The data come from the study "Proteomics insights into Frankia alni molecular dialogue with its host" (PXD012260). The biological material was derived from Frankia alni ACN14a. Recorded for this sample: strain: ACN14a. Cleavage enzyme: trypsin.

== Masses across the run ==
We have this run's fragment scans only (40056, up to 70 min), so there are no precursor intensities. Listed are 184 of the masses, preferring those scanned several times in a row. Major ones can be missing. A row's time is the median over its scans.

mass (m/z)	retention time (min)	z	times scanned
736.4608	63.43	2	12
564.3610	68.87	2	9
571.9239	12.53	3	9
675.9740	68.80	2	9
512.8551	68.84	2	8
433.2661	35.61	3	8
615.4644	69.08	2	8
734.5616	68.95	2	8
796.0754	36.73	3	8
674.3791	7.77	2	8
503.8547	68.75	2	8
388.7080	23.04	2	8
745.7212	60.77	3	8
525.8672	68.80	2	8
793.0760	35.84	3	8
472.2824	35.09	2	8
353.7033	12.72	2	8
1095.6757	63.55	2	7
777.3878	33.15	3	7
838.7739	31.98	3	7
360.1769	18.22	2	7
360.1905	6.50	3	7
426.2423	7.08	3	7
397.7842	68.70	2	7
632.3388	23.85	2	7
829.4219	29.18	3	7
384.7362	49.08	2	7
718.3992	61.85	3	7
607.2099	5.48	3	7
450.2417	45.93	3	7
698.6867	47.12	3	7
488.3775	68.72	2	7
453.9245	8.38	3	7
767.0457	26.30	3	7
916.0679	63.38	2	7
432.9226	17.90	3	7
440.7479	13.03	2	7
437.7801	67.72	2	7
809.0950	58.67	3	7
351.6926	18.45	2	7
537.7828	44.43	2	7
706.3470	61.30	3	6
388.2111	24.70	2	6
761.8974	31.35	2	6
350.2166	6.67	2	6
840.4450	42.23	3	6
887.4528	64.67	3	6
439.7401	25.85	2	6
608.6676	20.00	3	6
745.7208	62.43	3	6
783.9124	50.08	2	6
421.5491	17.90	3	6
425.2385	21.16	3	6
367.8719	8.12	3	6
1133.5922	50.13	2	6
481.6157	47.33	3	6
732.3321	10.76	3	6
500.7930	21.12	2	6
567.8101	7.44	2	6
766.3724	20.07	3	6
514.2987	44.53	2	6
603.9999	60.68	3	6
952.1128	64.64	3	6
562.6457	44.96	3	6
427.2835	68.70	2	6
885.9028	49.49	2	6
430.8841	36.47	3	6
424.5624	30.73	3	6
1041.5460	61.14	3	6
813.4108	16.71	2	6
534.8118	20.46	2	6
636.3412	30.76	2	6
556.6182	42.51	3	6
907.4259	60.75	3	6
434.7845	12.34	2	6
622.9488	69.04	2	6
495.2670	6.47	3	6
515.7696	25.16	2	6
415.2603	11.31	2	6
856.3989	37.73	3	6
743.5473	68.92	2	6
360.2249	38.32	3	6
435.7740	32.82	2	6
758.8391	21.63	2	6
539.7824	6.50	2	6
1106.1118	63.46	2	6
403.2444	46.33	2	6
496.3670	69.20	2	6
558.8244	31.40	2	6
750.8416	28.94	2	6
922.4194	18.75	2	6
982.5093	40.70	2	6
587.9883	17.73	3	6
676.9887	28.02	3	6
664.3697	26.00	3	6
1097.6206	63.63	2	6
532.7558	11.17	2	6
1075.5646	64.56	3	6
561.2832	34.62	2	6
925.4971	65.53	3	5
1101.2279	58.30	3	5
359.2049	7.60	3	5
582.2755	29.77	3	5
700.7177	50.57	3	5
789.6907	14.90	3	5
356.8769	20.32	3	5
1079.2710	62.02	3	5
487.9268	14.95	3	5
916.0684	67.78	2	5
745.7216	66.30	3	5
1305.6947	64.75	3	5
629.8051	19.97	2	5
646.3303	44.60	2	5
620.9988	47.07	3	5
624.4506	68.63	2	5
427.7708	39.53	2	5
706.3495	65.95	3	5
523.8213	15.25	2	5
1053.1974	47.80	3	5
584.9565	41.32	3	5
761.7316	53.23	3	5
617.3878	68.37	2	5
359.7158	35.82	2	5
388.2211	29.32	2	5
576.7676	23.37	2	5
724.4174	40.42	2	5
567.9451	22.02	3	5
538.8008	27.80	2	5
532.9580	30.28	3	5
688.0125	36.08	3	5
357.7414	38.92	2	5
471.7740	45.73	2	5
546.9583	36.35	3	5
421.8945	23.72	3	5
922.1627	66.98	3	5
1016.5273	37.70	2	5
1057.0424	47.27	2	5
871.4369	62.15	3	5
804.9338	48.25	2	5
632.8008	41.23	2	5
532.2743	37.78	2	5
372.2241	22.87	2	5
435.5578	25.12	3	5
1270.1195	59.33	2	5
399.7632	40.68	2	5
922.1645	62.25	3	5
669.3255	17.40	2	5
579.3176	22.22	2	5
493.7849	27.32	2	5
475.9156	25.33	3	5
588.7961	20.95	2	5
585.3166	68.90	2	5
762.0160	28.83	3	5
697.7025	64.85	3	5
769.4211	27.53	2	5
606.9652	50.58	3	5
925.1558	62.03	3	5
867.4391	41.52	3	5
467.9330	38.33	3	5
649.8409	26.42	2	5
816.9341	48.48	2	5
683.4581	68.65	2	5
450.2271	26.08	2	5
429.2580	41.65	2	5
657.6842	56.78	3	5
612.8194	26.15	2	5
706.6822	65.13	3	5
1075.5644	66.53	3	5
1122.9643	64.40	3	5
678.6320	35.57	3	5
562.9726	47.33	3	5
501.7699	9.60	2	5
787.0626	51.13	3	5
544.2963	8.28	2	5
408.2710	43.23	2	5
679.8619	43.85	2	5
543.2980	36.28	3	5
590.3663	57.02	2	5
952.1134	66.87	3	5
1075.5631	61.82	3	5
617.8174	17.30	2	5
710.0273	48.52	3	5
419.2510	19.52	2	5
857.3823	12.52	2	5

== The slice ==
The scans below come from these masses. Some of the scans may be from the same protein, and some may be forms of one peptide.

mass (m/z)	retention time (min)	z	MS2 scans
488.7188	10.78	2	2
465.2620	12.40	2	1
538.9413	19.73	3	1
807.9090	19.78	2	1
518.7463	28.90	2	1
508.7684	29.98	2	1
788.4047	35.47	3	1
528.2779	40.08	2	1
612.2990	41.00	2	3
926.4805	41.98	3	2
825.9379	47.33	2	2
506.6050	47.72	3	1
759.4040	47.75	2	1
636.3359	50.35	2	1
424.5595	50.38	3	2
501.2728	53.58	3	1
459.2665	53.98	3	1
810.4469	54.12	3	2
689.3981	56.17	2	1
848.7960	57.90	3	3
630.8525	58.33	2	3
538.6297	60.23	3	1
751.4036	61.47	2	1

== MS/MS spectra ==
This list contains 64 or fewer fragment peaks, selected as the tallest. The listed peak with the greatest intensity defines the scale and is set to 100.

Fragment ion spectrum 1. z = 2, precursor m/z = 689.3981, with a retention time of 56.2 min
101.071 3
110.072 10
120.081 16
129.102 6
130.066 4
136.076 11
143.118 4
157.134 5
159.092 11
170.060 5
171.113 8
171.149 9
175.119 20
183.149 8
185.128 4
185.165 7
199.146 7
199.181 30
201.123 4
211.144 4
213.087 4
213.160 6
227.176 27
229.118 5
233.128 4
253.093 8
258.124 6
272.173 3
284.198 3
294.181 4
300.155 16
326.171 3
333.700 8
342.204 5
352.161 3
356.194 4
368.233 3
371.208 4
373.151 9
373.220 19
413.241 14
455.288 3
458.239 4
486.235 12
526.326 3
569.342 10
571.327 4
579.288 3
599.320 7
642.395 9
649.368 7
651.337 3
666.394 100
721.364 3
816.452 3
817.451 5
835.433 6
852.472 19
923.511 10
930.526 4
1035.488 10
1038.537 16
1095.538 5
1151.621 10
Peptide matches:
1. LLIDAWPPVPTR 0.99
Peak identities:
101.071 3 none
110.072 10 none
120.081 16 none
129.102 6 none
130.066 4 none
136.076 11 none
143.118 4 none
157.134 5 none
159.092 11 imm W
170.060 5 none
171.113 8 none
171.149 9 none
175.119 20 y1
183.149 8 none
185.128 4 none
185.165 7 none
199.146 7 none
199.181 30 a2
201.123 4 internal ID-CO
211.144 4 none
213.087 4 none
213.160 6 none
227.176 27 b2
229.118 5 internal ID
233.128 4 none
253.093 8 none
258.124 6 internal AW
272.173 3 none
284.198 3 none
294.181 4 internal PPV
300.155 16 internal IDA
326.171 3 none
333.700 8 y6^2+
342.204 5 internal LID
352.161 3 none
356.194 4 y3-NH3
368.233 3 none
371.208 4 none
373.151 9 internal DAW
373.220 19 y3
413.241 14 internal LIDA
455.288 3 b4
458.239 4 none
486.235 12 internal IDAW
526.326 3 b5
569.342 10 y5
571.327 4 none
579.288 3 none
599.320 7 none
642.395 9 none
649.368 7 y6-NH3
651.337 3 none
666.394 100 y6
721.364 3 none
816.452 3 none
817.451 5 none
835.433 6 none
852.472 19 y7
923.511 10 y8
930.526 4 none
1035.488 10 none
1038.537 16 y9
1095.538 5 none
1151.621 10 y10

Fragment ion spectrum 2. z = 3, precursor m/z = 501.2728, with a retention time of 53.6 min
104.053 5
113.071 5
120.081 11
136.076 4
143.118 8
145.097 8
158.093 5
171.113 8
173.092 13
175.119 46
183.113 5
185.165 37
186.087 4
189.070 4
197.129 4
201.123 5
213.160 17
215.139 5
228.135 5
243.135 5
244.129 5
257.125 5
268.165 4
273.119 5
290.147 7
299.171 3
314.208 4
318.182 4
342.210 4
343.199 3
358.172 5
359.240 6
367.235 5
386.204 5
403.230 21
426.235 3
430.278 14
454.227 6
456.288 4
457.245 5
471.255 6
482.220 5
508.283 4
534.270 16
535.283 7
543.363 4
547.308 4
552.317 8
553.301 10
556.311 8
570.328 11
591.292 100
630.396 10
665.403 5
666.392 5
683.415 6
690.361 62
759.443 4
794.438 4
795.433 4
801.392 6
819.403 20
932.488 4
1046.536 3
Peptide matches:
1. VLTAANLEVGMLDR 0.99
Peak identities:
104.053 5 imm M
113.071 5 none
120.081 11 none
136.076 4 none
143.118 8 none
145.097 8 internal TA-CO
158.093 5 y1-NH3
171.113 8 none
173.092 13 internal TA
175.119 46 y1
183.113 5 none
185.165 37 a2
186.087 4 internal AN
189.070 4 internal GM
197.129 4 internal LT-H2O
201.123 5 none
213.160 17 b2
215.139 5 internal LT
228.135 5 internal NL
243.135 5 internal LE
244.129 5 internal TAA
257.125 5 internal AAN
268.165 4 none
273.119 5 y2-NH3
290.147 7 y2
299.171 3 internal ANL
314.208 4 b3
318.182 4 none
342.210 4 none
343.199 3 none
358.172 5 internal TAAN
359.240 6 none
367.235 5 b4-H2O
386.204 5 y3-NH3
403.230 21 y3
426.235 3 none
430.278 14 none
454.227 6 none
456.288 4 none
457.245 5 none
471.255 6 none
482.220 5 none
508.283 4 none
534.270 16 y4
535.283 7 none
543.363 4 none
547.308 4 none
552.317 8 b6-H2O
553.301 10 b6-NH3
556.311 8 none
570.328 11 b6
591.292 100 y5
630.396 10 none
665.403 5 b7-H2O
666.392 5 none
683.415 6 b7
690.361 62 y6
759.443 4 none
794.438 4 b8-H2O
795.433 4 b8-NH3
801.392 6 y7-H2O
819.403 20 y7
932.488 4 y8
1046.536 3 y9

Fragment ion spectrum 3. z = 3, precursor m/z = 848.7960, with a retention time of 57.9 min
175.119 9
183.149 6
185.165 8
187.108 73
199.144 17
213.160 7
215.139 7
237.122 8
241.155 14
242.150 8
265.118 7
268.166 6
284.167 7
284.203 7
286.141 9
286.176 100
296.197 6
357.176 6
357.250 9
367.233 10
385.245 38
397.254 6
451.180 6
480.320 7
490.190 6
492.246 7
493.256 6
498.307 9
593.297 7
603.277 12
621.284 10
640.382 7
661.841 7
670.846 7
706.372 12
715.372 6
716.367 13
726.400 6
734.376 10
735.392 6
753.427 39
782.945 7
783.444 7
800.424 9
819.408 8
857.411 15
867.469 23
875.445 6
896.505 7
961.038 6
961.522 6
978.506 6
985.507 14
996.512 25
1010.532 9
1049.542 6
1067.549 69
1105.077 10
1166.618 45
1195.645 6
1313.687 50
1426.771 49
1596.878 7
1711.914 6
Peptide matches:
1. SVVVITYADGILFVAENPSATLHK 0.99
Peak identities:
175.119 9 none
183.149 6 none
185.165 8 internal VI-CO
187.108 73 b2
199.144 17 internal VV
213.160 7 internal VI
215.139 7 internal IT
237.122 8 internal TY-CO
241.155 14 none
242.150 8 none
265.118 7 internal TY
268.166 6 b3-H2O
284.167 7 none
284.203 7 none
286.141 9 internal DGI
286.176 100 b3
296.197 6 none
357.176 6 internal ADGI
357.250 9 a4
367.233 10 b4-H2O
385.245 38 b4
397.254 6 y3
451.180 6 internal TYAD
480.320 7 b5-H2O
490.190 6 none
492.246 7 none
493.256 6 none
498.307 9 y4
593.297 7 none
603.277 12 none
621.284 10 none
640.382 7 none
661.841 7 none
670.846 7 none
706.372 12 none
715.372 6 none
716.367 13 none
726.400 6 none
734.376 10 none
735.392 6 none
753.427 39 y7
782.945 7 none
783.444 7 none
800.424 9 none
819.408 8 none
857.411 15 none
867.469 23 y8
875.445 6 none
896.505 7 none
961.038 6 none
961.522 6 none
978.506 6 y9-H2O
985.507 14 none
996.512 25 y9
1010.532 9 none
1049.542 6 y10-H2O
1067.549 69 y10
1105.077 10 none
1166.618 45 y11
1195.645 6 none
1313.687 50 y12
1426.771 49 y13
1596.878 7 y15
1711.914 6 y16

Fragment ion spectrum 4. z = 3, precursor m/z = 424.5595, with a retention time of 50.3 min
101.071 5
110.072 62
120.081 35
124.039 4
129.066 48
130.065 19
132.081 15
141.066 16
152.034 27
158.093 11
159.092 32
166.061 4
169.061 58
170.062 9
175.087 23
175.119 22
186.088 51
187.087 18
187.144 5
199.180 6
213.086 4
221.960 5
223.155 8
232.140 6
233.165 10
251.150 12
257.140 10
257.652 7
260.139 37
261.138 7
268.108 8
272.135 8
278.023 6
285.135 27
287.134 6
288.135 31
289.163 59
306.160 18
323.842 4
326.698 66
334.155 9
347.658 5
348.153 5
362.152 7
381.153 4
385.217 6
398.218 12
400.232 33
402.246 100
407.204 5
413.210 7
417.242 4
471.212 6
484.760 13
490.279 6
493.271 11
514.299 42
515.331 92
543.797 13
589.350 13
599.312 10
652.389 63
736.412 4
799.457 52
Peptide matches:
1. GQTWFHLLGGR 0.99
Peak identities:
101.071 5 imm Q
110.072 62 imm H
120.081 35 imm F
124.039 4 none
129.066 48 none
130.065 19 none
132.081 15 none
141.066 16 none
152.034 27 none
158.093 11 a2
159.092 32 imm W
166.061 4 none
169.061 58 b2-NH3
170.062 9 none
175.087 23 none
175.119 22 y1
186.088 51 b2
187.087 18 none
187.144 5 none
199.180 6 none
213.086 4 none
221.960 5 none
223.155 8 internal HL-CO
232.140 6 y2
233.165 10 none
251.150 12 internal HL
257.140 10 internal FH-CO
257.652 7 none
260.139 37 internal TW-CO
261.138 7 none
268.108 8 none
272.135 8 y3-NH3
278.023 6 none
285.135 27 internal FH
287.134 6 b3
288.135 31 internal TW
289.163 59 y3
306.160 18 internal WF-CO
323.842 4 none
326.698 66 y6^2+
334.155 9 internal WF
347.658 5 none
348.153 5 none
362.152 7 none
381.153 4 none
385.217 6 y4-NH3
398.218 12 internal FHL
400.232 33 y7^2+
402.246 100 y4
407.204 5 none
413.210 7 none
417.242 4 none
471.212 6 internal WFH
484.760 13 y8-NH3^2+
490.279 6 none
493.271 11 y8^2+
514.299 42 none
515.331 92 y5
543.797 13 y9^2+
589.350 13 none
599.312 10 y10-NH3^2+
652.389 63 y6
736.412 4 none
799.457 52 y7

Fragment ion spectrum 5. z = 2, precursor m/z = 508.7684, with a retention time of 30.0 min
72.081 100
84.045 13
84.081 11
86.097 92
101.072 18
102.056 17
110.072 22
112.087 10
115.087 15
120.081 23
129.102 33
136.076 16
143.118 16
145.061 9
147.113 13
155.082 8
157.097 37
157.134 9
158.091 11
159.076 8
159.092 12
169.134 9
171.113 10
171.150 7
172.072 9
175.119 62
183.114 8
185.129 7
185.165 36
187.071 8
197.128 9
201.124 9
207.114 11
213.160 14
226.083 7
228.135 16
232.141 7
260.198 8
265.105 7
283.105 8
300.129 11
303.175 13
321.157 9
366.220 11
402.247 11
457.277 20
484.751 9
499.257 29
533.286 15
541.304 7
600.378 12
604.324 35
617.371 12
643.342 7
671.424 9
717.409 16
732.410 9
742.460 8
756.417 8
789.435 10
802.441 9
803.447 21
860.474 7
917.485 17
Peptide matches:
1. GNQLAMVAGR 0.99
Peak identities:
72.081 100 imm V
84.045 13 imm Q-NH3
84.081 11 none
86.097 92 imm L/I
101.072 18 imm Q
102.056 17 none
110.072 22 none
112.087 10 imm R-NH3
115.087 15 none
120.081 23 none
129.102 33 none
136.076 16 none
143.118 16 none
145.061 9 none
147.113 13 none
155.082 8 none
157.097 37 none
157.134 9 none
158.091 11 y1-NH3
159.076 8 none
159.092 12 none
169.134 9 none
171.113 10 none
171.150 7 none
172.072 9 b2
175.119 62 y1
183.114 8 none
185.129 7 none
185.165 36 none
187.071 8 none
197.128 9 none
201.124 9 none
207.114 11 none
213.160 14 none
226.083 7 none
228.135 16 internal VAG
232.141 7 y2
260.198 8 none
265.105 7 none
283.105 8 b3-NH3
300.129 11 b3
303.175 13 y3
321.157 9 none
366.220 11 none
402.247 11 y4
457.277 20 none
484.751 9 none
499.257 29 none
533.286 15 y5
541.304 7 none
600.378 12 none
604.324 35 y6
617.371 12 none
643.342 7 none
671.424 9 none
717.409 16 y7
732.410 9 none
742.460 8 none
756.417 8 none
789.435 10 none
802.441 9 none
803.447 21 none
860.474 7 none
917.485 17 none

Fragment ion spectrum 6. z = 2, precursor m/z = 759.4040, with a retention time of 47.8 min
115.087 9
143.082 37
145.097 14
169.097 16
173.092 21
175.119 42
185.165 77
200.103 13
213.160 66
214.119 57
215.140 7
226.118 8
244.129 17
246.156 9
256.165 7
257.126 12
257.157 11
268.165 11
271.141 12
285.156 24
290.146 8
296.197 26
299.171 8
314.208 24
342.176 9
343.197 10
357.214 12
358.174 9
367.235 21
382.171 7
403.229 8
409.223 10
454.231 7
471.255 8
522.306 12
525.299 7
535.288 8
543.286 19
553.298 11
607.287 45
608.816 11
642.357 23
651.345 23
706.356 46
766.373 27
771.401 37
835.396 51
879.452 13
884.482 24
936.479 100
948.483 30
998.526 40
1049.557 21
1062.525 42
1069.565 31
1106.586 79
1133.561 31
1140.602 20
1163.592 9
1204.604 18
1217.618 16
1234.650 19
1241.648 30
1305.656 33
Against scan 2, this peptide measures about 16.00 Da heavier. Recurring here: scan 2's b2, b3, y1, y2 and y3. Moved by the same mass: scan 2's y5 to 607.287, y6 to 706.356, y7 to 835.396, y8 to 948.483, y9 to 1062.525.
Peptide matches:
1. VLTAANLEVGM[Oxidation]LDR 0.99
Peak identities:
115.087 9 none
143.082 37 none
145.097 14 none
169.097 16 none
173.092 21 none
175.119 42 y1
185.165 77 a2
200.103 13 none
213.160 66 b2
214.119 57 none
215.140 7 none
226.118 8 internal TAA-H2O
244.129 17 internal TAA
246.156 9 none
256.165 7 none
257.126 12 internal AAN
257.157 11 none
268.165 11 none
271.141 12 none
285.156 24 none
290.146 8 y2
296.197 26 b3-H2O
299.171 8 internal ANL
314.208 24 b3
342.176 9 none
343.197 10 none
357.214 12 internal LTAA
358.174 9 internal TAAN
367.235 21 b4-H2O
382.171 7 none
403.229 8 y3
409.223 10 none
454.231 7 none
471.255 8 none
522.306 12 none
525.299 7 none
535.288 8 none
543.286 19 y5-CH4SO
553.298 11 b6-NH3
607.287 45 y5
608.816 11 none
642.357 23 y6-CH4SO
651.345 23 none
706.356 46 y6
766.373 27 none
771.401 37 y7-CH4SO
835.396 51 y7
879.452 13 none
884.482 24 y8-CH4SO
936.479 100 none
948.483 30 y8
998.526 40 y9-CH4SO
1049.557 21 none
1062.525 42 y9
1069.565 31 y10-CH4SO
1106.586 79 none
1133.561 31 y10
1140.602 20 y11-CH4SO
1163.592 9 none
1204.604 18 y11
1217.618 16 none
1234.650 19 none
1241.648 30 y12-CH4SO
1305.656 33 y12

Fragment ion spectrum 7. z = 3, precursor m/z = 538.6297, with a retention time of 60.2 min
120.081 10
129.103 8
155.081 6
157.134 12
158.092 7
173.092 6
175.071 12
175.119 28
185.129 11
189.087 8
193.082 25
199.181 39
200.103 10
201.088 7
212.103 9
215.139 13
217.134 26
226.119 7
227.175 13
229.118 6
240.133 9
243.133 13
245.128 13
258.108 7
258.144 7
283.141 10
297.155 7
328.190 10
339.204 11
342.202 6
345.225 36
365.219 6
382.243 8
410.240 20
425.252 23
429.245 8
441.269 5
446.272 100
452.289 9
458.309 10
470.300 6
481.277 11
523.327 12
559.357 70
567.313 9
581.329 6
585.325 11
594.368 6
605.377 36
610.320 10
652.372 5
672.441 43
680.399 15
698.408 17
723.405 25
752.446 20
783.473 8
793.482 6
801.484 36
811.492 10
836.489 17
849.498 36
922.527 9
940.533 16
Peptide matches:
1. IAGPALAELLAQTATSS 0.90
Peak identities:
120.081 10 none
129.103 8 none
155.081 6 none
157.134 12 a2
158.092 7 none
173.092 6 none
175.071 12 y2-H2O
175.119 28 none
185.129 11 b2
189.087 8 none
193.082 25 y2
199.181 39 none
200.103 10 none
201.088 7 none
212.103 9 none
215.139 13 none
217.134 26 none
226.119 7 none
227.175 13 none
229.118 6 none
240.133 9 none
243.133 13 none
245.128 13 none
258.108 7 none
258.144 7 none
283.141 10 none
297.155 7 none
328.190 10 none
339.204 11 b4
342.202 6 none
345.225 36 none
365.219 6 none
382.243 8 a5
410.240 20 b5
425.252 23 none
429.245 8 none
441.269 5 none
446.272 100 none
452.289 9 none
458.309 10 none
470.300 6 none
481.277 11 none
523.327 12 b6
559.357 70 none
567.313 9 none
581.329 6 none
585.325 11 none
594.368 6 b7
605.377 36 none
610.320 10 none
652.372 5 none
672.441 43 none
680.399 15 none
698.408 17 none
723.405 25 b8
752.446 20 none
783.473 8 none
793.482 6 none
801.484 36 none
811.492 10 none
836.489 17 b9
849.498 36 none
922.527 9 none
940.533 16 none
Probable second peptide in the scan: EKVLDLLELITGLR, charge 3, m/z 537.99; its peaks: y1 175.119, b2 258.144, y3 345.225, y4 446.272, b4 470.300, y5 559.357, b5 585.325, y6 672.441, b6 698.408, y7 801.484, b7 811.492, b8 940.533

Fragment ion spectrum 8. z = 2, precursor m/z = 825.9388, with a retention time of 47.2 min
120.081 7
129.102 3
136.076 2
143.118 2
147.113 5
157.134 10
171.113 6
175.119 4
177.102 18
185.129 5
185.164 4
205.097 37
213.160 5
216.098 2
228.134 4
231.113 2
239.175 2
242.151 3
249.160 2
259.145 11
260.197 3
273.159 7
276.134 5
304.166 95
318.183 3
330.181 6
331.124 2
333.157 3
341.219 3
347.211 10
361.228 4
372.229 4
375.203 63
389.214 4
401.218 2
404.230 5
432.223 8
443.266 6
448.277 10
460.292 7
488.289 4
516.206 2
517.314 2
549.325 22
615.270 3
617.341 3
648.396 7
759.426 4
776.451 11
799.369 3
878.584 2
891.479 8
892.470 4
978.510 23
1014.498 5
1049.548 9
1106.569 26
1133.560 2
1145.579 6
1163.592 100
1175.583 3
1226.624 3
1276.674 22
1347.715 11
Peptide matches:
1. GFVAIGGASDQVTTSLK 0.99
Peak identities:
120.081 7 imm F
129.102 3 y1-H2O
136.076 2 none
143.118 2 internal VA-CO
147.113 5 y1
157.134 10 internal AI-CO
171.113 6 internal VA
175.119 4 none
177.102 18 a2
185.129 5 internal AI
185.164 4 none
205.097 37 b2
213.160 5 none
216.098 2 internal GAS
228.134 4 internal QV
231.113 2 none
239.175 2 none
242.151 3 internal AIG
249.160 2 none
259.145 11 none
260.197 3 y2
273.159 7 none
276.134 5 none
304.166 95 b3
318.183 3 internal FVA
330.181 6 none
331.124 2 internal SDQ
333.157 3 none
341.219 3 internal VAIG
347.211 10 a4
361.228 4 none
372.229 4 none
375.203 63 b4
389.214 4 none
401.218 2 none
404.230 5 none
432.223 8 none
443.266 6 none
448.277 10 y4
460.292 7 a5
488.289 4 b5
516.206 2 none
517.314 2 none
549.325 22 y5
615.270 3 none
617.341 3 none
648.396 7 y6
759.426 4 y7-NH3
776.451 11 y7
799.369 3 none
878.584 2 none
891.479 8 y8
892.470 4 none
978.510 23 y9
1014.498 5 none
1049.548 9 y10
1106.569 26 y11
1133.560 2 none
1145.579 6 y12-H2O
1163.592 100 y12
1175.583 3 none
1226.624 3 none
1276.674 22 y13
1347.715 11 y14

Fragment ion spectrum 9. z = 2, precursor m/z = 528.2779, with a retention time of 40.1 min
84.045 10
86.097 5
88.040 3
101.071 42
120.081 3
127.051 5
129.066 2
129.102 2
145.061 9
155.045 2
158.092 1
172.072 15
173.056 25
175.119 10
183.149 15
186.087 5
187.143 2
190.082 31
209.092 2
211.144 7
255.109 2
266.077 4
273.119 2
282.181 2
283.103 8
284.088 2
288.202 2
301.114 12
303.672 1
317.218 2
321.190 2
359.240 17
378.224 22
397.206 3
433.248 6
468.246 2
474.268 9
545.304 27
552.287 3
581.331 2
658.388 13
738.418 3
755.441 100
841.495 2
Peptide matches:
1. DGQPLADALR 0.99
Peak identities:
84.045 10 imm Q-NH3
86.097 5 imm L/I
88.040 3 a1
101.071 42 imm Q
120.081 3 none
127.051 5 none
129.066 2 none
129.102 2 none
145.061 9 a2
155.045 2 b2-H2O
158.092 1 y1-NH3
172.072 15 none
173.056 25 b2
175.119 10 y1
183.149 15 internal PL-CO
186.087 5 internal GQ
187.143 2 none
190.082 31 none
209.092 2 none
211.144 7 internal PL
255.109 2 none
266.077 4 none
273.119 2 a3
282.181 2 internal PLA
283.103 8 b3-H2O
284.088 2 b3-NH3
288.202 2 y2
301.114 12 b3
303.672 1 none
317.218 2 none
321.190 2 none
359.240 17 y3
378.224 22 y7^2+
397.206 3 internal PLAD
433.248 6 y8-H2O^2+
468.246 2 internal PLADA
474.268 9 y4
545.304 27 y5
552.287 3 none
581.331 2 internal PLADAL
658.388 13 y6
738.418 3 y7-NH3
755.441 100 y7
841.495 2 none

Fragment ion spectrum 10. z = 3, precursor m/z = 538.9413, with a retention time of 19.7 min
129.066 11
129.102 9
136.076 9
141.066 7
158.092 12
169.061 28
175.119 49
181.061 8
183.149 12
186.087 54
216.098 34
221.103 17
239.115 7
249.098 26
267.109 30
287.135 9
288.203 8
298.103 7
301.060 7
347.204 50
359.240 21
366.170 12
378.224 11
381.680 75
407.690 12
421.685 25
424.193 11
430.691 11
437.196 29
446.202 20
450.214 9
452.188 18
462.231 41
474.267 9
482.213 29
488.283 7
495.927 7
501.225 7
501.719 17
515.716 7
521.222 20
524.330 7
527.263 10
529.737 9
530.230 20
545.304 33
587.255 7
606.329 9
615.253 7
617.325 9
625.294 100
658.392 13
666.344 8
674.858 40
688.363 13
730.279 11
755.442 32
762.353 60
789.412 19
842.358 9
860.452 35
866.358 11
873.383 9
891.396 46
Against scan 9, this peptide measures about 559.26 Da heavier. The peaks in common include that scan's y1, y2, y3, y4, y5, y6, y7 and y7^2+.
Peptide matches:
1. EHHRDGQPLADALR 0.99
Peak identities:
129.066 11 none
129.102 9 none
136.076 9 none
141.066 7 none
158.092 12 y1-NH3
169.061 28 none
175.119 49 y1
181.061 8 none
183.149 12 none
186.087 54 none
216.098 34 none
221.103 17 none
239.115 7 a2
249.098 26 b2-H2O
267.109 30 b2
287.135 9 none
288.203 8 y2
298.103 7 none
301.060 7 none
347.204 50 none
359.240 21 y3
366.170 12 none
378.224 11 y7^2+
381.680 75 none
407.690 12 none
421.685 25 b7-H2O^2+
424.193 11 none
430.691 11 b7^2+
437.196 29 none
446.202 20 none
450.214 9 none
452.188 18 none
462.231 41 none
474.267 9 y4
482.213 29 none
488.283 7 none
495.927 7 y13^3+
501.225 7 none
501.719 17 none
515.716 7 none
521.222 20 none
524.330 7 none
527.263 10 none
529.737 9 none
530.230 20 none
545.304 33 y5
587.255 7 none
606.329 9 y11^2+
615.253 7 none
617.325 9 none
625.294 100 none
658.392 13 y6
666.344 8 y12-NH3^2+
674.858 40 y12^2+
688.363 13 none
730.279 11 none
755.442 32 y7
762.353 60 none
789.412 19 none
842.358 9 b7-H2O
860.452 35 none
866.358 11 none
873.383 9 none
891.396 46 none
Probable second peptide in the scan: SQATAEAELR, charge 2, m/z 538.27; its peaks: b2 216.098, b3 287.135, y4 488.283, y5 617.325, y6 688.363, y7 789.412, y8 860.452

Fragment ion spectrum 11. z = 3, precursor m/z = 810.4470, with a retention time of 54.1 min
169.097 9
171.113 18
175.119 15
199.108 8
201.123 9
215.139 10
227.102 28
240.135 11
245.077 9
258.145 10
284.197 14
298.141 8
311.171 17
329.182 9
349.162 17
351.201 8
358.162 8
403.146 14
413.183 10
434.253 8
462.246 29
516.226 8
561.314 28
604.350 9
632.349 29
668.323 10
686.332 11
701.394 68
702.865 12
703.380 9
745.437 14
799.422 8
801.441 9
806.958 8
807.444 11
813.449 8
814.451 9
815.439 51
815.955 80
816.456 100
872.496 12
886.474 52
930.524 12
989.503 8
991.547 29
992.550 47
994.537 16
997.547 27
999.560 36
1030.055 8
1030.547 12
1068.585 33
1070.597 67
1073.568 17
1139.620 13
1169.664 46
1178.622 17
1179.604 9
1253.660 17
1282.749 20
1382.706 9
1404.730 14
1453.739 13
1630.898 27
Peptide matches:
1. LGLSADEIPGGHLVALANPSAVTAR 0.99
Peak identities:
169.097 9 none
171.113 18 b2
175.119 15 y1
199.108 8 none
201.123 9 internal LS
215.139 10 none
227.102 28 none
240.135 11 internal GLS-H2O
245.077 9 internal DE
258.145 10 internal GLS
284.197 14 b3
298.141 8 none
311.171 17 none
329.182 9 internal GLSA
349.162 17 internal PGGH
351.201 8 y7^2+
358.162 8 internal DEI
403.146 14 internal SADE
413.183 10 none
434.253 8 none
462.246 29 internal PGGHL
516.226 8 none
561.314 28 internal PGGHLV
604.350 9 none
632.349 29 none
668.323 10 b7-H2O
686.332 11 b7
701.394 68 y7
702.865 12 none
703.380 9 none
745.437 14 none
799.422 8 b8
801.441 9 none
806.958 8 y17-H2O^2+
807.444 11 y17-NH3^2+
813.449 8 none
814.451 9 none
815.439 51 y8
815.955 80 y17^2+
816.456 100 y17^2+ 13C
872.496 12 y18^2+
886.474 52 y9
930.524 12 none
989.503 8 none
991.547 29 none
992.550 47 none
994.537 16 y20^2+
997.547 27 none
999.560 36 y10
1030.055 8 y21^2+
1030.547 12 none
1068.585 33 none
1070.597 67 y11
1073.568 17 y22^2+
1139.620 13 none
1169.664 46 y12
1178.622 17 none
1179.604 9 none
1253.660 17 none
1282.749 20 y13
1382.706 9 none
1404.730 14 none
1453.739 13 none
1630.898 27 y17

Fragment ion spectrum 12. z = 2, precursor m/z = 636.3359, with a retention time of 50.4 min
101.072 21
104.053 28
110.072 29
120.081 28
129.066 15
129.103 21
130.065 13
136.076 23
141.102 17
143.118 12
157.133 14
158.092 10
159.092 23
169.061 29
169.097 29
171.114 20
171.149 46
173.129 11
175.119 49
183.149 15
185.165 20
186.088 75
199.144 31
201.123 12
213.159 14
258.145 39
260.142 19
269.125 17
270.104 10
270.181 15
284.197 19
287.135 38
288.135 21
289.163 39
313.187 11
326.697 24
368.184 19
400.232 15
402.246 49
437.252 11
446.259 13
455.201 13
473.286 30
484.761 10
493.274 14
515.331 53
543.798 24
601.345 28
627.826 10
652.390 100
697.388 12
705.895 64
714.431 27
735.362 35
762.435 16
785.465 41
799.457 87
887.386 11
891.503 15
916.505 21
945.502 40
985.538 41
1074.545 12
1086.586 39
The same neutral mass as scan 4, at another charge and at about the same time. Recurring here: scan 4's y4, y5, y6, y6^2+, y7, y7^2+, y8^2+ and y9^2+.
Peptide matches:
1. GQTWFHLLGGR 0.99
Peak identities:
101.072 21 imm Q
104.053 28 none
110.072 29 imm H
120.081 28 imm F
129.066 15 none
129.103 21 none
130.065 13 none
136.076 23 none
141.102 17 none
143.118 12 internal LG-CO
157.133 14 none
158.092 10 a2
159.092 23 imm W
169.061 29 b2-NH3
169.097 29 none
171.114 20 internal LG
171.149 46 none
173.129 11 none
175.119 49 y1
183.149 15 none
185.165 20 none
186.088 75 b2
199.144 31 none
201.123 12 none
213.159 14 none
258.145 39 none
260.142 19 internal TW-CO
269.125 17 b3-H2O
270.104 10 none
270.181 15 none
284.197 19 internal LLG
287.135 38 b3
288.135 21 internal TW
289.163 39 y3
313.187 11 none
326.697 24 y6^2+
368.184 19 none
400.232 15 y7^2+
402.246 49 y4
437.252 11 none
446.259 13 none
455.201 13 b4-H2O
473.286 30 none
484.761 10 y8-NH3^2+
493.274 14 y8^2+
515.331 53 y5
543.798 24 y9^2+
601.345 28 none
627.826 10 p-NH3^2+
652.390 100 y6
697.388 12 none
705.895 64 none
714.431 27 none
735.362 35 none
762.435 16 none
785.465 41 none
799.457 87 y7
887.386 11 none
891.503 15 none
916.505 21 none
945.502 40 none
985.538 41 y8
1074.545 12 none
1086.586 39 y9

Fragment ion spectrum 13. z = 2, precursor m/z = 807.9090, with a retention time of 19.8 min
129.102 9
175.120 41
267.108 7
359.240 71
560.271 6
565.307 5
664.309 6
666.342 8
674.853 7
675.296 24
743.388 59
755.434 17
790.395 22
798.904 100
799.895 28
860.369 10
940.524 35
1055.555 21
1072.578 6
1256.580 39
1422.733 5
Same neutral mass as scan 10, in a different charge state and at about the same time. Recurring here: that scan's b2, y1, y3, y7 and y12^2+.
Peptide matches:
1. EHHRDGQPLADALR 0.99
Peak identities:
129.102 9 none
175.120 41 y1
267.108 7 b2
359.240 71 y3
560.271 6 b4
565.307 5 none
664.309 6 b12^2+
666.342 8 y12-NH3^2+
674.853 7 y12^2+
675.296 24 b5
743.388 59 y13^2+
755.434 17 y7
790.395 22 none
798.904 100 p-H2O^2+
799.895 28 none
860.369 10 b7
940.524 35 y9
1055.555 21 y10
1072.578 6 none
1256.580 39 b11
1422.733 5 none

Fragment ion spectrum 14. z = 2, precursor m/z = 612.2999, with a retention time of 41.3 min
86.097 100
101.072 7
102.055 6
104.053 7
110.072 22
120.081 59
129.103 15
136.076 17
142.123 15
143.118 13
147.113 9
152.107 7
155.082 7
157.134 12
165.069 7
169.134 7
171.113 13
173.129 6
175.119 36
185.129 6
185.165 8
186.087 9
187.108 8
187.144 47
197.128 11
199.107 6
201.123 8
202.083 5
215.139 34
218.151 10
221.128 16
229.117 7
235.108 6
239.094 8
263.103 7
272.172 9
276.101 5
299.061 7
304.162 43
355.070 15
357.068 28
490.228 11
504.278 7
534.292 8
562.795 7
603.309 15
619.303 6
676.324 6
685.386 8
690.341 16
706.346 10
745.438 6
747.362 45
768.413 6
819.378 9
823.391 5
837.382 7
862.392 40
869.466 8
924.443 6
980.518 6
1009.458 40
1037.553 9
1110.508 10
Peptide matches:
1. LTFDGSIADER 0.99
Peak identities:
86.097 100 imm L/I
101.072 7 none
102.055 6 imm E
104.053 7 none
110.072 22 none
120.081 59 imm F
129.103 15 none
136.076 17 none
142.123 15 none
143.118 13 none
147.113 9 none
152.107 7 none
155.082 7 none
157.134 12 internal IA-CO
165.069 7 none
169.134 7 none
171.113 13 none
173.129 6 internal SI-CO
175.119 36 y1
185.129 6 internal IA
185.165 8 none
186.087 9 none
187.108 8 none
187.144 47 a2
197.128 11 b2-H2O
199.107 6 none
201.123 8 internal SI
202.083 5 none
215.139 34 b2
218.151 10 none
221.128 16 none
229.117 7 none
235.108 6 internal FD-CO
239.094 8 none
263.103 7 internal FD
272.172 9 none
276.101 5 none
299.061 7 none
304.162 43 y2
355.070 15 none
357.068 28 none
490.228 11 y4
504.278 7 none
534.292 8 none
562.795 7 none
603.309 15 y5
619.303 6 none
676.324 6 none
685.386 8 none
690.341 16 y6
706.346 10 none
745.438 6 none
747.362 45 y7
768.413 6 none
819.378 9 none
823.391 5 none
837.382 7 none
862.392 40 y8
869.466 8 none
924.443 6 none
980.518 6 none
1009.458 40 y9
1037.553 9 none
1110.508 10 y10

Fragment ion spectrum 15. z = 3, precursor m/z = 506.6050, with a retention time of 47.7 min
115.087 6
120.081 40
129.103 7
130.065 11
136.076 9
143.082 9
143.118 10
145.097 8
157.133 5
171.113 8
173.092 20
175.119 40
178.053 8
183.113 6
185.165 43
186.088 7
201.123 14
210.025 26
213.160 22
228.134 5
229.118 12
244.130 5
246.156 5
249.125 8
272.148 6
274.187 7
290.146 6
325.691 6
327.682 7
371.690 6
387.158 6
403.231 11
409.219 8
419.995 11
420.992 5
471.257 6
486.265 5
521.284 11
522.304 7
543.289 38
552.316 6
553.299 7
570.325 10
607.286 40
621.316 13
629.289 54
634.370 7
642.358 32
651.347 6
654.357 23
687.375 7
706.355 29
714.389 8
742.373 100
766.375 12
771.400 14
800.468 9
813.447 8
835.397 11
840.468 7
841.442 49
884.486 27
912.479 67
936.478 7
Same neutral mass as scan 6, at another charge and at about the same time. Shared peaks include that scan's b2, y1, y2, y3, y5, y6 and y7.
Peptide matches:
1. VLTAANLEVGM[Oxidation]LDR 0.99
Peak identities:
115.087 6 none
120.081 40 none
129.103 7 none
130.065 11 none
136.076 9 none
143.082 9 none
143.118 10 none
145.097 8 none
157.133 5 none
171.113 8 none
173.092 20 none
175.119 40 y1
178.053 8 none
183.113 6 none
185.165 43 a2
186.088 7 none
201.123 14 none
210.025 26 none
213.160 22 b2
228.134 5 none
229.118 12 none
244.130 5 internal TAA
246.156 5 none
249.125 8 none
272.148 6 none
274.187 7 none
290.146 6 y2
325.691 6 none
327.682 7 none
371.690 6 none
387.158 6 none
403.231 11 y3
409.219 8 none
419.995 11 none
420.992 5 none
471.257 6 none
486.265 5 y4-CH4SO
521.284 11 none
522.304 7 none
543.289 38 y5-CH4SO
552.316 6 b6-H2O
553.299 7 b6-NH3
570.325 10 b6
607.286 40 y5
621.316 13 none
629.289 54 none
634.370 7 none
642.358 32 y6-CH4SO
651.347 6 none
654.357 23 none
687.375 7 none
706.355 29 y6
714.389 8 none
742.373 100 none
766.375 12 none
771.400 14 y7-CH4SO
800.468 9 none
813.447 8 none
835.397 11 y7
840.468 7 none
841.442 49 none
884.486 27 y8-CH4SO
912.479 67 none
936.478 7 none

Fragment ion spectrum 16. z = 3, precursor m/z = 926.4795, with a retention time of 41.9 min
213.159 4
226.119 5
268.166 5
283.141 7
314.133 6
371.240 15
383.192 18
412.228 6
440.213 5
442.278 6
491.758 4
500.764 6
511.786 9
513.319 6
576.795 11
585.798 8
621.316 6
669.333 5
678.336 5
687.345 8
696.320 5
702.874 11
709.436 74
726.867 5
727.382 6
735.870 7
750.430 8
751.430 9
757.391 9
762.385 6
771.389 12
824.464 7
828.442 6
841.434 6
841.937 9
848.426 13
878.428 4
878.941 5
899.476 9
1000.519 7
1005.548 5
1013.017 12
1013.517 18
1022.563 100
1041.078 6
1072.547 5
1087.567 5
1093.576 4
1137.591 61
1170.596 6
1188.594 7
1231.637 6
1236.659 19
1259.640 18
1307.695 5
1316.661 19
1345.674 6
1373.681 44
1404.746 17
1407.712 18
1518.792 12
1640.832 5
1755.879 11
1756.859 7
Peptide matches:
1. PSARPFATATSTAGGPAVDPTDPVAAPVR 0.99
Peak identities:
213.159 4 none
226.119 5 internal GPA
268.166 5 internal PAV
283.141 7 internal AGGP
314.133 6 internal DPT
371.240 15 y3
383.192 18 internal PAVD
412.228 6 b4
440.213 5 none
442.278 6 y4
491.758 4 b10-H2O^2+
500.764 6 b10^2+
511.786 9 y10^2+
513.319 6 y5
576.795 11 none
585.798 8 b12-H2O^2+
621.316 6 b13-H2O^2+
669.333 5 none
678.336 5 b15-H2O^2+
687.345 8 b15^2+
696.320 5 none
702.874 11 y14^2+
709.436 74 y7
726.867 5 b16-H2O^2+
727.382 6 b7
735.870 7 b16^2+
750.430 8 none
751.430 9 none
757.391 9 none
762.385 6 b17-H2O^2+
771.389 12 b17^2+
824.464 7 y8
828.442 6 b8
841.434 6 y26^3+
841.937 9 none
848.426 13 none
878.428 4 none
878.941 5 none
899.476 9 b9
1000.519 7 b10
1005.548 5 none
1013.017 12 none
1013.517 18 none
1022.563 100 y10
1041.078 6 none
1072.547 5 none
1087.567 5 none
1093.576 4 none
1137.591 61 y11
1170.596 6 b12-H2O
1188.594 7 b12
1231.637 6 a13
1236.659 19 y12
1259.640 18 b13
1307.695 5 y13
1316.661 19 b14
1345.674 6 none
1373.681 44 b15
1404.746 17 y14
1407.712 18 none
1518.792 12 y16
1640.832 5 b18
1755.879 11 b19
1756.859 7 none

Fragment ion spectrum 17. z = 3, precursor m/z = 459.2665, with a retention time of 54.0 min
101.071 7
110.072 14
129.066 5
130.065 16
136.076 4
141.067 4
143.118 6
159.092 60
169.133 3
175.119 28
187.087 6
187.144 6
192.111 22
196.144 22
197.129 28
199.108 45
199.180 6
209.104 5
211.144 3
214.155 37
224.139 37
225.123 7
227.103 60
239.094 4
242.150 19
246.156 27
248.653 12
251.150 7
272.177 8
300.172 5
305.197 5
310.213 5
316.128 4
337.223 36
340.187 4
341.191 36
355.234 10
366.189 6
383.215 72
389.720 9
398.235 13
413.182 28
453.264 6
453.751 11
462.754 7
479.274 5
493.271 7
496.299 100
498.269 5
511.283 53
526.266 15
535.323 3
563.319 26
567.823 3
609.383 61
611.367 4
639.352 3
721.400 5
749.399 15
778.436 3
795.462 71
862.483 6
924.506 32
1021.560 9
Peptide matches:
1. QLIPEWLLHAR 0.99
Peak identities:
101.071 7 a1
110.072 14 imm H
129.066 5 none
130.065 16 none
136.076 4 none
141.067 4 none
143.118 6 none
159.092 60 imm W
169.133 3 none
175.119 28 y1
187.087 6 none
187.144 6 none
192.111 22 y3^2+
196.144 22 none
197.129 28 none
199.108 45 internal PE-CO
199.180 6 none
209.104 5 internal HA
211.144 3 internal IP
214.155 37 a2
224.139 37 b2-H2O
225.123 7 b2-NH3
227.103 60 internal PE
239.094 4 none
242.150 19 b2
246.156 27 y2
248.653 12 y4^2+
251.150 7 internal LH
272.177 8 internal WL-CO
300.172 5 internal WL
305.197 5 y5^2+
310.213 5 none
316.128 4 internal EW
337.223 36 b3-H2O
340.187 4 internal IPE
341.191 36 y8^3+
355.234 10 b3
366.189 6 y3-NH3
383.215 72 y3
389.720 9 y6-NH3^2+
398.235 13 y6^2+
413.182 28 internal PEW
453.264 6 p-H2O^3+
453.751 11 y7-H2O^2+
462.754 7 y7^2+
479.274 5 y4-NH3
493.271 7 none
496.299 100 y4
498.269 5 none
511.283 53 y8^2+
526.266 15 internal IPEW
535.323 3 none
563.319 26 b5-H2O
567.823 3 y9^2+
609.383 61 y5
611.367 4 none
639.352 3 internal PEWLL
721.400 5 none
749.399 15 b6-H2O
778.436 3 y6-NH3
795.462 71 y6
862.483 6 b7-H2O
924.506 32 y7
1021.560 9 y8

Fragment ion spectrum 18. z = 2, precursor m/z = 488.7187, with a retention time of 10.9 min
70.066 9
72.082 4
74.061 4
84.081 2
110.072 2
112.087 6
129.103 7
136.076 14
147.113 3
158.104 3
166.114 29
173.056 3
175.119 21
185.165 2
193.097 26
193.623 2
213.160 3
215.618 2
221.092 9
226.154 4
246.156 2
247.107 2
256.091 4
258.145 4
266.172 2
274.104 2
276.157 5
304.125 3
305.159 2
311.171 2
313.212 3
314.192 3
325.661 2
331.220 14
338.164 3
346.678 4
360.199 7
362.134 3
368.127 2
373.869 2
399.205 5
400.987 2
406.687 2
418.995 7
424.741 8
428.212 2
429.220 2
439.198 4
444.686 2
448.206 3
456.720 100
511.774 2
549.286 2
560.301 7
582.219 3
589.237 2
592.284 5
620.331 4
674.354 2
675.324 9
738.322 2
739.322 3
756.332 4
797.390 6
Peptide matches:
1. GYM[Oxidation]YDRR 0.99
Peak identities:
70.066 9 none
72.082 4 none
74.061 4 none
84.081 2 none
110.072 2 none
112.087 6 imm R-NH3
129.103 7 none
136.076 14 imm Y
147.113 3 none
158.104 3 none
166.114 29 none
173.056 3 none
175.119 21 y1
185.165 2 none
193.097 26 a2
193.623 2 none
213.160 3 none
215.618 2 none
221.092 9 b2
226.154 4 none
246.156 2 none
247.107 2 none
256.091 4 none
258.145 4 none
266.172 2 none
274.104 2 none
276.157 5 none
304.125 3 none
305.159 2 y4^2+
311.171 2 none
313.212 3 y2-H2O
314.192 3 y2-NH3
325.661 2 none
331.220 14 y2
338.164 3 none
346.678 4 none
360.199 7 none
362.134 3 none
368.127 2 b3
373.869 2 none
399.205 5 none
400.987 2 none
406.687 2 none
418.995 7 none
424.741 8 none
428.212 2 none
429.220 2 y3-NH3
439.198 4 none
444.686 2 none
448.206 3 none
456.720 100 p-CH4SO^2+
511.774 2 none
549.286 2 none
560.301 7 none
582.219 3 b5-CH4SO
589.237 2 none
592.284 5 y4-NH3
620.331 4 none
674.354 2 none
675.324 9 none
738.322 2 b6-CH4SO
739.322 3 y5-NH3
756.332 4 none
797.390 6 none

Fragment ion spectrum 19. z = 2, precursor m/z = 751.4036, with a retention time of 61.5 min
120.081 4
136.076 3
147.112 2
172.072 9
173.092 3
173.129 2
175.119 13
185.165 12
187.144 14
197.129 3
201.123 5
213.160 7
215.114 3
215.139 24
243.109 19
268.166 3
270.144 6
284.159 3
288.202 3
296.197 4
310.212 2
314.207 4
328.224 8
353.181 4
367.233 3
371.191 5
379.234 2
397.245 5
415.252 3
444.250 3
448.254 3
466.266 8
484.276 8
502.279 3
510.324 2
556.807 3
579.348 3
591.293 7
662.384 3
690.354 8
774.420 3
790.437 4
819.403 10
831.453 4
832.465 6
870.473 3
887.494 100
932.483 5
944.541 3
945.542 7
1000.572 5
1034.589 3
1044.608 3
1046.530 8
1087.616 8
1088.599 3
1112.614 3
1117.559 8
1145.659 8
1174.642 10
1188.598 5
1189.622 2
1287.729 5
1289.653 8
Same neutral mass as scan 2, in a different charge state, but 8 min later. Shared peaks include that scan's b2, b3, y1, y5, y6, y7, y8 and y9.
Peptide matches:
1. VLTAANLEVGMLDR 0.99
Peak identities:
120.081 4 none
136.076 3 none
147.112 2 none
172.072 9 none
173.092 3 none
173.129 2 none
175.119 13 y1
185.165 12 a2
187.144 14 none
197.129 3 none
201.123 5 none
213.160 7 b2
215.114 3 none
215.139 24 none
243.109 19 none
268.166 3 none
270.144 6 none
284.159 3 none
288.202 3 none
296.197 4 b3-H2O
310.212 2 none
314.207 4 b3
328.224 8 none
353.181 4 none
367.233 3 b4-H2O
371.191 5 none
379.234 2 none
397.245 5 none
415.252 3 none
444.250 3 none
448.254 3 none
466.266 8 none
484.276 8 none
502.279 3 none
510.324 2 none
556.807 3 none
579.348 3 none
591.293 7 y5
662.384 3 none
690.354 8 y6
774.420 3 none
790.437 4 none
819.403 10 y7
831.453 4 none
832.465 6 none
870.473 3 none
887.494 100 none
932.483 5 y8
944.541 3 none
945.542 7 none
1000.572 5 none
1034.589 3 none
1044.608 3 none
1046.530 8 y9
1087.616 8 none
1088.599 3 none
1112.614 3 none
1117.559 8 y10
1145.659 8 none
1174.642 10 none
1188.598 5 y11
1189.622 2 none
1287.729 5 none
1289.653 8 y12

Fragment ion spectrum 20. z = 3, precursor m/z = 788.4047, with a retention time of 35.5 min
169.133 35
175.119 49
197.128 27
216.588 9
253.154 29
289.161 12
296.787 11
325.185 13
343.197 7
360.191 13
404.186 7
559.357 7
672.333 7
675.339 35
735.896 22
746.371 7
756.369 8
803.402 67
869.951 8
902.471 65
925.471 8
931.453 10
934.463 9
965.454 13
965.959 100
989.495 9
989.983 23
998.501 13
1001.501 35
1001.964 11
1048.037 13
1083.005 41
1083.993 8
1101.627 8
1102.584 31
Peptide matches: not identified

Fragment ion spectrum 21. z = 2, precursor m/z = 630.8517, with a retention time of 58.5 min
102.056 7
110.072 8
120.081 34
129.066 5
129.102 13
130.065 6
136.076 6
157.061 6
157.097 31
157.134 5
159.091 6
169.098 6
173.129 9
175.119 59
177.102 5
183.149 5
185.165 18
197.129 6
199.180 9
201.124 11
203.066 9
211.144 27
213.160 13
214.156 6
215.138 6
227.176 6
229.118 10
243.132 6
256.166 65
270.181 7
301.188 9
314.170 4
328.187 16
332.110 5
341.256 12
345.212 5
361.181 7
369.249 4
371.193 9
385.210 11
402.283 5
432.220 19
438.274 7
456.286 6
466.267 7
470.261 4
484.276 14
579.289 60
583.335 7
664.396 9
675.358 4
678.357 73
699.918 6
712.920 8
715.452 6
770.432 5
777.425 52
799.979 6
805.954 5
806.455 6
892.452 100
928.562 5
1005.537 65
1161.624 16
Peptide matches:
1. VGVLDVVFAADR 0.99
Peak identities:
102.056 7 none
110.072 8 none
120.081 34 imm F
129.066 5 none
129.102 13 a2
130.065 6 none
136.076 6 none
157.061 6 none
157.097 31 b2
157.134 5 none
159.091 6 none
169.098 6 none
173.129 9 none
175.119 59 y1
177.102 5 none
183.149 5 none
185.165 18 internal VL-CO
197.129 6 none
199.180 9 none
201.124 11 internal LD-CO
203.066 9 none
211.144 27 none
213.160 13 internal VL
214.156 6 none
215.138 6 none
227.176 6 none
229.118 10 internal LD
243.132 6 none
256.166 65 b3
270.181 7 internal GVL
301.188 9 none
314.170 4 internal DVV
328.187 16 internal VLD
332.110 5 none
341.256 12 a4
345.212 5 none
361.181 7 y3
369.249 4 b4
371.193 9 none
385.210 11 internal GVLD
402.283 5 none
432.220 19 y4
438.274 7 none
456.286 6 none
466.267 7 b5-H2O
470.261 4 none
484.276 14 b5
579.289 60 y5
583.335 7 none
664.396 9 b7-H2O
675.358 4 none
678.357 73 y6
699.918 6 none
712.920 8 none
715.452 6 none
770.432 5 none
777.425 52 y7
799.979 6 none
805.954 5 none
806.455 6 none
892.452 100 y8
928.562 5 none
1005.537 65 y9
1161.624 16 y11

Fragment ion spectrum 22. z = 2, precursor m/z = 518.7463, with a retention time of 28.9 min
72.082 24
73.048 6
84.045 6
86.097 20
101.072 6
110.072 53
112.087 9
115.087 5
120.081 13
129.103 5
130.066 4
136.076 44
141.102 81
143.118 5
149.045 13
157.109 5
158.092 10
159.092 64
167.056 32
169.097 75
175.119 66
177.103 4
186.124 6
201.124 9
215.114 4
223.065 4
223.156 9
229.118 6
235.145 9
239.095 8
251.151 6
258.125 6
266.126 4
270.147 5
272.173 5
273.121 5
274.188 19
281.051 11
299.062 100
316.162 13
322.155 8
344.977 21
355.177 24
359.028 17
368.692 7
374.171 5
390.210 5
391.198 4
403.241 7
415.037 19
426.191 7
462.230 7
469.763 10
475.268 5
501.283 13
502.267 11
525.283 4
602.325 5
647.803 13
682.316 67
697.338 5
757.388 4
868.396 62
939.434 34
Peptide matches:
1. PAWYGASER 0.99
Peak identities:
72.082 24 none
73.048 6 none
84.045 6 imm E-H2O
86.097 20 none
101.072 6 none
110.072 53 none
112.087 9 imm R-NH3
115.087 5 none
120.081 13 none
129.103 5 none
130.066 4 none
136.076 44 imm Y
141.102 81 a2
143.118 5 none
149.045 13 none
157.109 5 y1-H2O
158.092 10 y1-NH3
159.092 64 imm W
167.056 32 none
169.097 75 b2
175.119 66 y1
177.103 4 none
186.124 6 none
201.124 9 none
215.114 4 none
223.065 4 none
223.156 9 none
229.118 6 none
235.145 9 none
239.095 8 none
251.151 6 none
258.125 6 internal AW
266.126 4 none
270.147 5 none
272.173 5 none
273.121 5 none
274.188 19 none
281.051 11 none
299.062 100 none
316.162 13 none
322.155 8 none
344.977 21 none
355.177 24 b3
359.028 17 none
368.692 7 none
374.171 5 y3-NH3
390.210 5 none
391.198 4 y3
403.241 7 none
415.037 19 none
426.191 7 y7-NH3^2+
462.230 7 y4
469.763 10 none
475.268 5 none
501.283 13 none
502.267 11 none
525.283 4 none
602.325 5 none
647.803 13 none
682.316 67 y6
697.338 5 none
757.388 4 none
868.396 62 y7
939.434 34 y8

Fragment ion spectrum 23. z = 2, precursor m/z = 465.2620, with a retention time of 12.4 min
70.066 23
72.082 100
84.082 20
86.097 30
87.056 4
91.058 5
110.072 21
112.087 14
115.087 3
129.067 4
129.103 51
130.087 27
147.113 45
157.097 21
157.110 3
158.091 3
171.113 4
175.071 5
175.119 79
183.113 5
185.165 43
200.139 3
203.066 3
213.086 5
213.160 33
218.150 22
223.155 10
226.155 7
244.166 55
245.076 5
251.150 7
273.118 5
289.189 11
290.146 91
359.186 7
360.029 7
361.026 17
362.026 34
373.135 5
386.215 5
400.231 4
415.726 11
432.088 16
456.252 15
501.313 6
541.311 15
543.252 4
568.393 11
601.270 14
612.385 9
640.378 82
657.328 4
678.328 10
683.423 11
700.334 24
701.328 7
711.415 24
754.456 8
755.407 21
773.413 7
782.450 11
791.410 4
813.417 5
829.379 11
Peptide matches:
1. VLVGRDDR 0.95
Peak identities:
70.066 23 none
72.082 100 imm V
84.082 20 none
86.097 30 imm L/I
87.056 4 none
91.058 5 none
110.072 21 none
112.087 14 imm R-NH3
115.087 3 none
129.067 4 none
129.103 51 internal VG-CO
130.087 27 none
147.113 45 none
157.097 21 internal VG
157.110 3 y1-H2O
158.091 3 y1-NH3
171.113 4 none
175.071 5 none
175.119 79 y1
183.113 5 none
185.165 43 a2
200.139 3 none
203.066 3 none
213.086 5 none
213.160 33 b2
218.150 22 none
223.155 10 none
226.155 7 none
244.166 55 none
245.076 5 none
251.150 7 none
273.118 5 y2-NH3
289.189 11 none
290.146 91 y2
359.186 7 y6^2+
360.029 7 none
361.026 17 none
362.026 34 none
373.135 5 none
386.215 5 none
400.231 4 none
415.726 11 y7^2+
432.088 16 none
456.252 15 p-H2O^2+
501.313 6 none
541.311 15 none
543.252 4 none
568.393 11 none
601.270 14 y5-NH3
612.385 9 a6
640.378 82 b6
657.328 4 none
678.328 10 none
683.423 11 none
700.334 24 y6-NH3
701.328 7 none
711.415 24 none
754.456 8 none
755.407 21 b7
773.413 7 none
782.450 11 none
791.410 4 none
813.417 5 y7-NH3
829.379 11 none
Probable second peptide in the scan: AREIAVAAK, charge 2, m/z 464.78; its peaks: y1 147.113, y2 218.150, y3 289.189, b5 541.311, b7 711.415, b8 782.450

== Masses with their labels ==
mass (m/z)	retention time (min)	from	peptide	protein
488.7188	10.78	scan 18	GYM[Oxidation]YDRR	prcA
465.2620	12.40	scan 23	VLVGRDDR	AB hydrolase-1 domain-containing protein (Q0RAU9)
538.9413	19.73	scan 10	EHHRDGQPLADALR	prcA
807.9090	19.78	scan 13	EHHRDGQPLADALR	prcA
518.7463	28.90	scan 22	PAWYGASER	Nudix hydrolase domain-containing protein (Q0RC94)
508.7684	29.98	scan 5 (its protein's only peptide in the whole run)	GNQLAMVAGR	Diaminobutyrate--2-oxoglutarate transaminase (Q0RBY6) (rests on one peptide)
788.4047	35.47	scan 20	unlabelled	-
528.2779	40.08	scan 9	DGQPLADALR	prcA
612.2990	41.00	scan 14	LTFDGSIADER	prcA
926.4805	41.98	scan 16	PSARPFATATSTAGGPAVDPTDPVAAPVR	Nudix hydrolase domain-containing protein (Q0RC94)
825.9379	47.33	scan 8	GFVAIGGASDQVTTSLK	prcA
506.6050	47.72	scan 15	VLTAANLEVGM[Oxidation]LDR	prcA
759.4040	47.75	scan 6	VLTAANLEVGM[Oxidation]LDR	prcA
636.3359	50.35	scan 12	GQTWFHLLGGR	Nudix hydrolase domain-containing protein (Q0RC94)
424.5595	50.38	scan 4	GQTWFHLLGGR	Nudix hydrolase domain-containing protein (Q0RC94)
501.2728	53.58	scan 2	VLTAANLEVGMLDR	prcA
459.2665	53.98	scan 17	QLIPEWLLHAR	Nudix hydrolase domain-containing protein (Q0RC94)
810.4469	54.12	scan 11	LGLSADEIPGGHLVALANPSAVTAR	AB hydrolase-1 domain-containing protein (Q0RAU9)
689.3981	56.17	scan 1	LLIDAWPPVPTR	AB hydrolase-1 domain-containing protein (Q0RAU9)
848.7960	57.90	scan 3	SVVVITYADGILFVAENPSATLHK	prcA
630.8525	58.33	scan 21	VGVLDVVFAADR	Nudix hydrolase domain-containing protein (Q0RC94)
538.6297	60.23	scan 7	IAGPALAELLAQTATSS	prcA
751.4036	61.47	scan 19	VLTAANLEVGMLDR	prcA

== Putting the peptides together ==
- Scans 1, 11 and 23: 3 peptides of AB hydrolase-1 domain-containing protein (FRAAL6818, Q0RAU9). These scans cover residues 192-211 and 226-250 of its 265 residues.
- Scans 2, 3, 6, 7, 8, 9, 10, 13, 14, 15, 18 and 19: 8 peptides of Proteasome subunit alpha (prcA, Q0RLT6). These scans cover residues 30-53, 87-93, 140-181, 202-215 and 225-241 of its 241 residues.
- Scans 4, 12, 16, 17, 21 and 22: 5 peptides of Nudix hydrolase domain-containing protein (FRAAL6310, Q0RC94). These scans cover residues 3-31, 51-61, 104-115 and 150-169 of its 169 residues.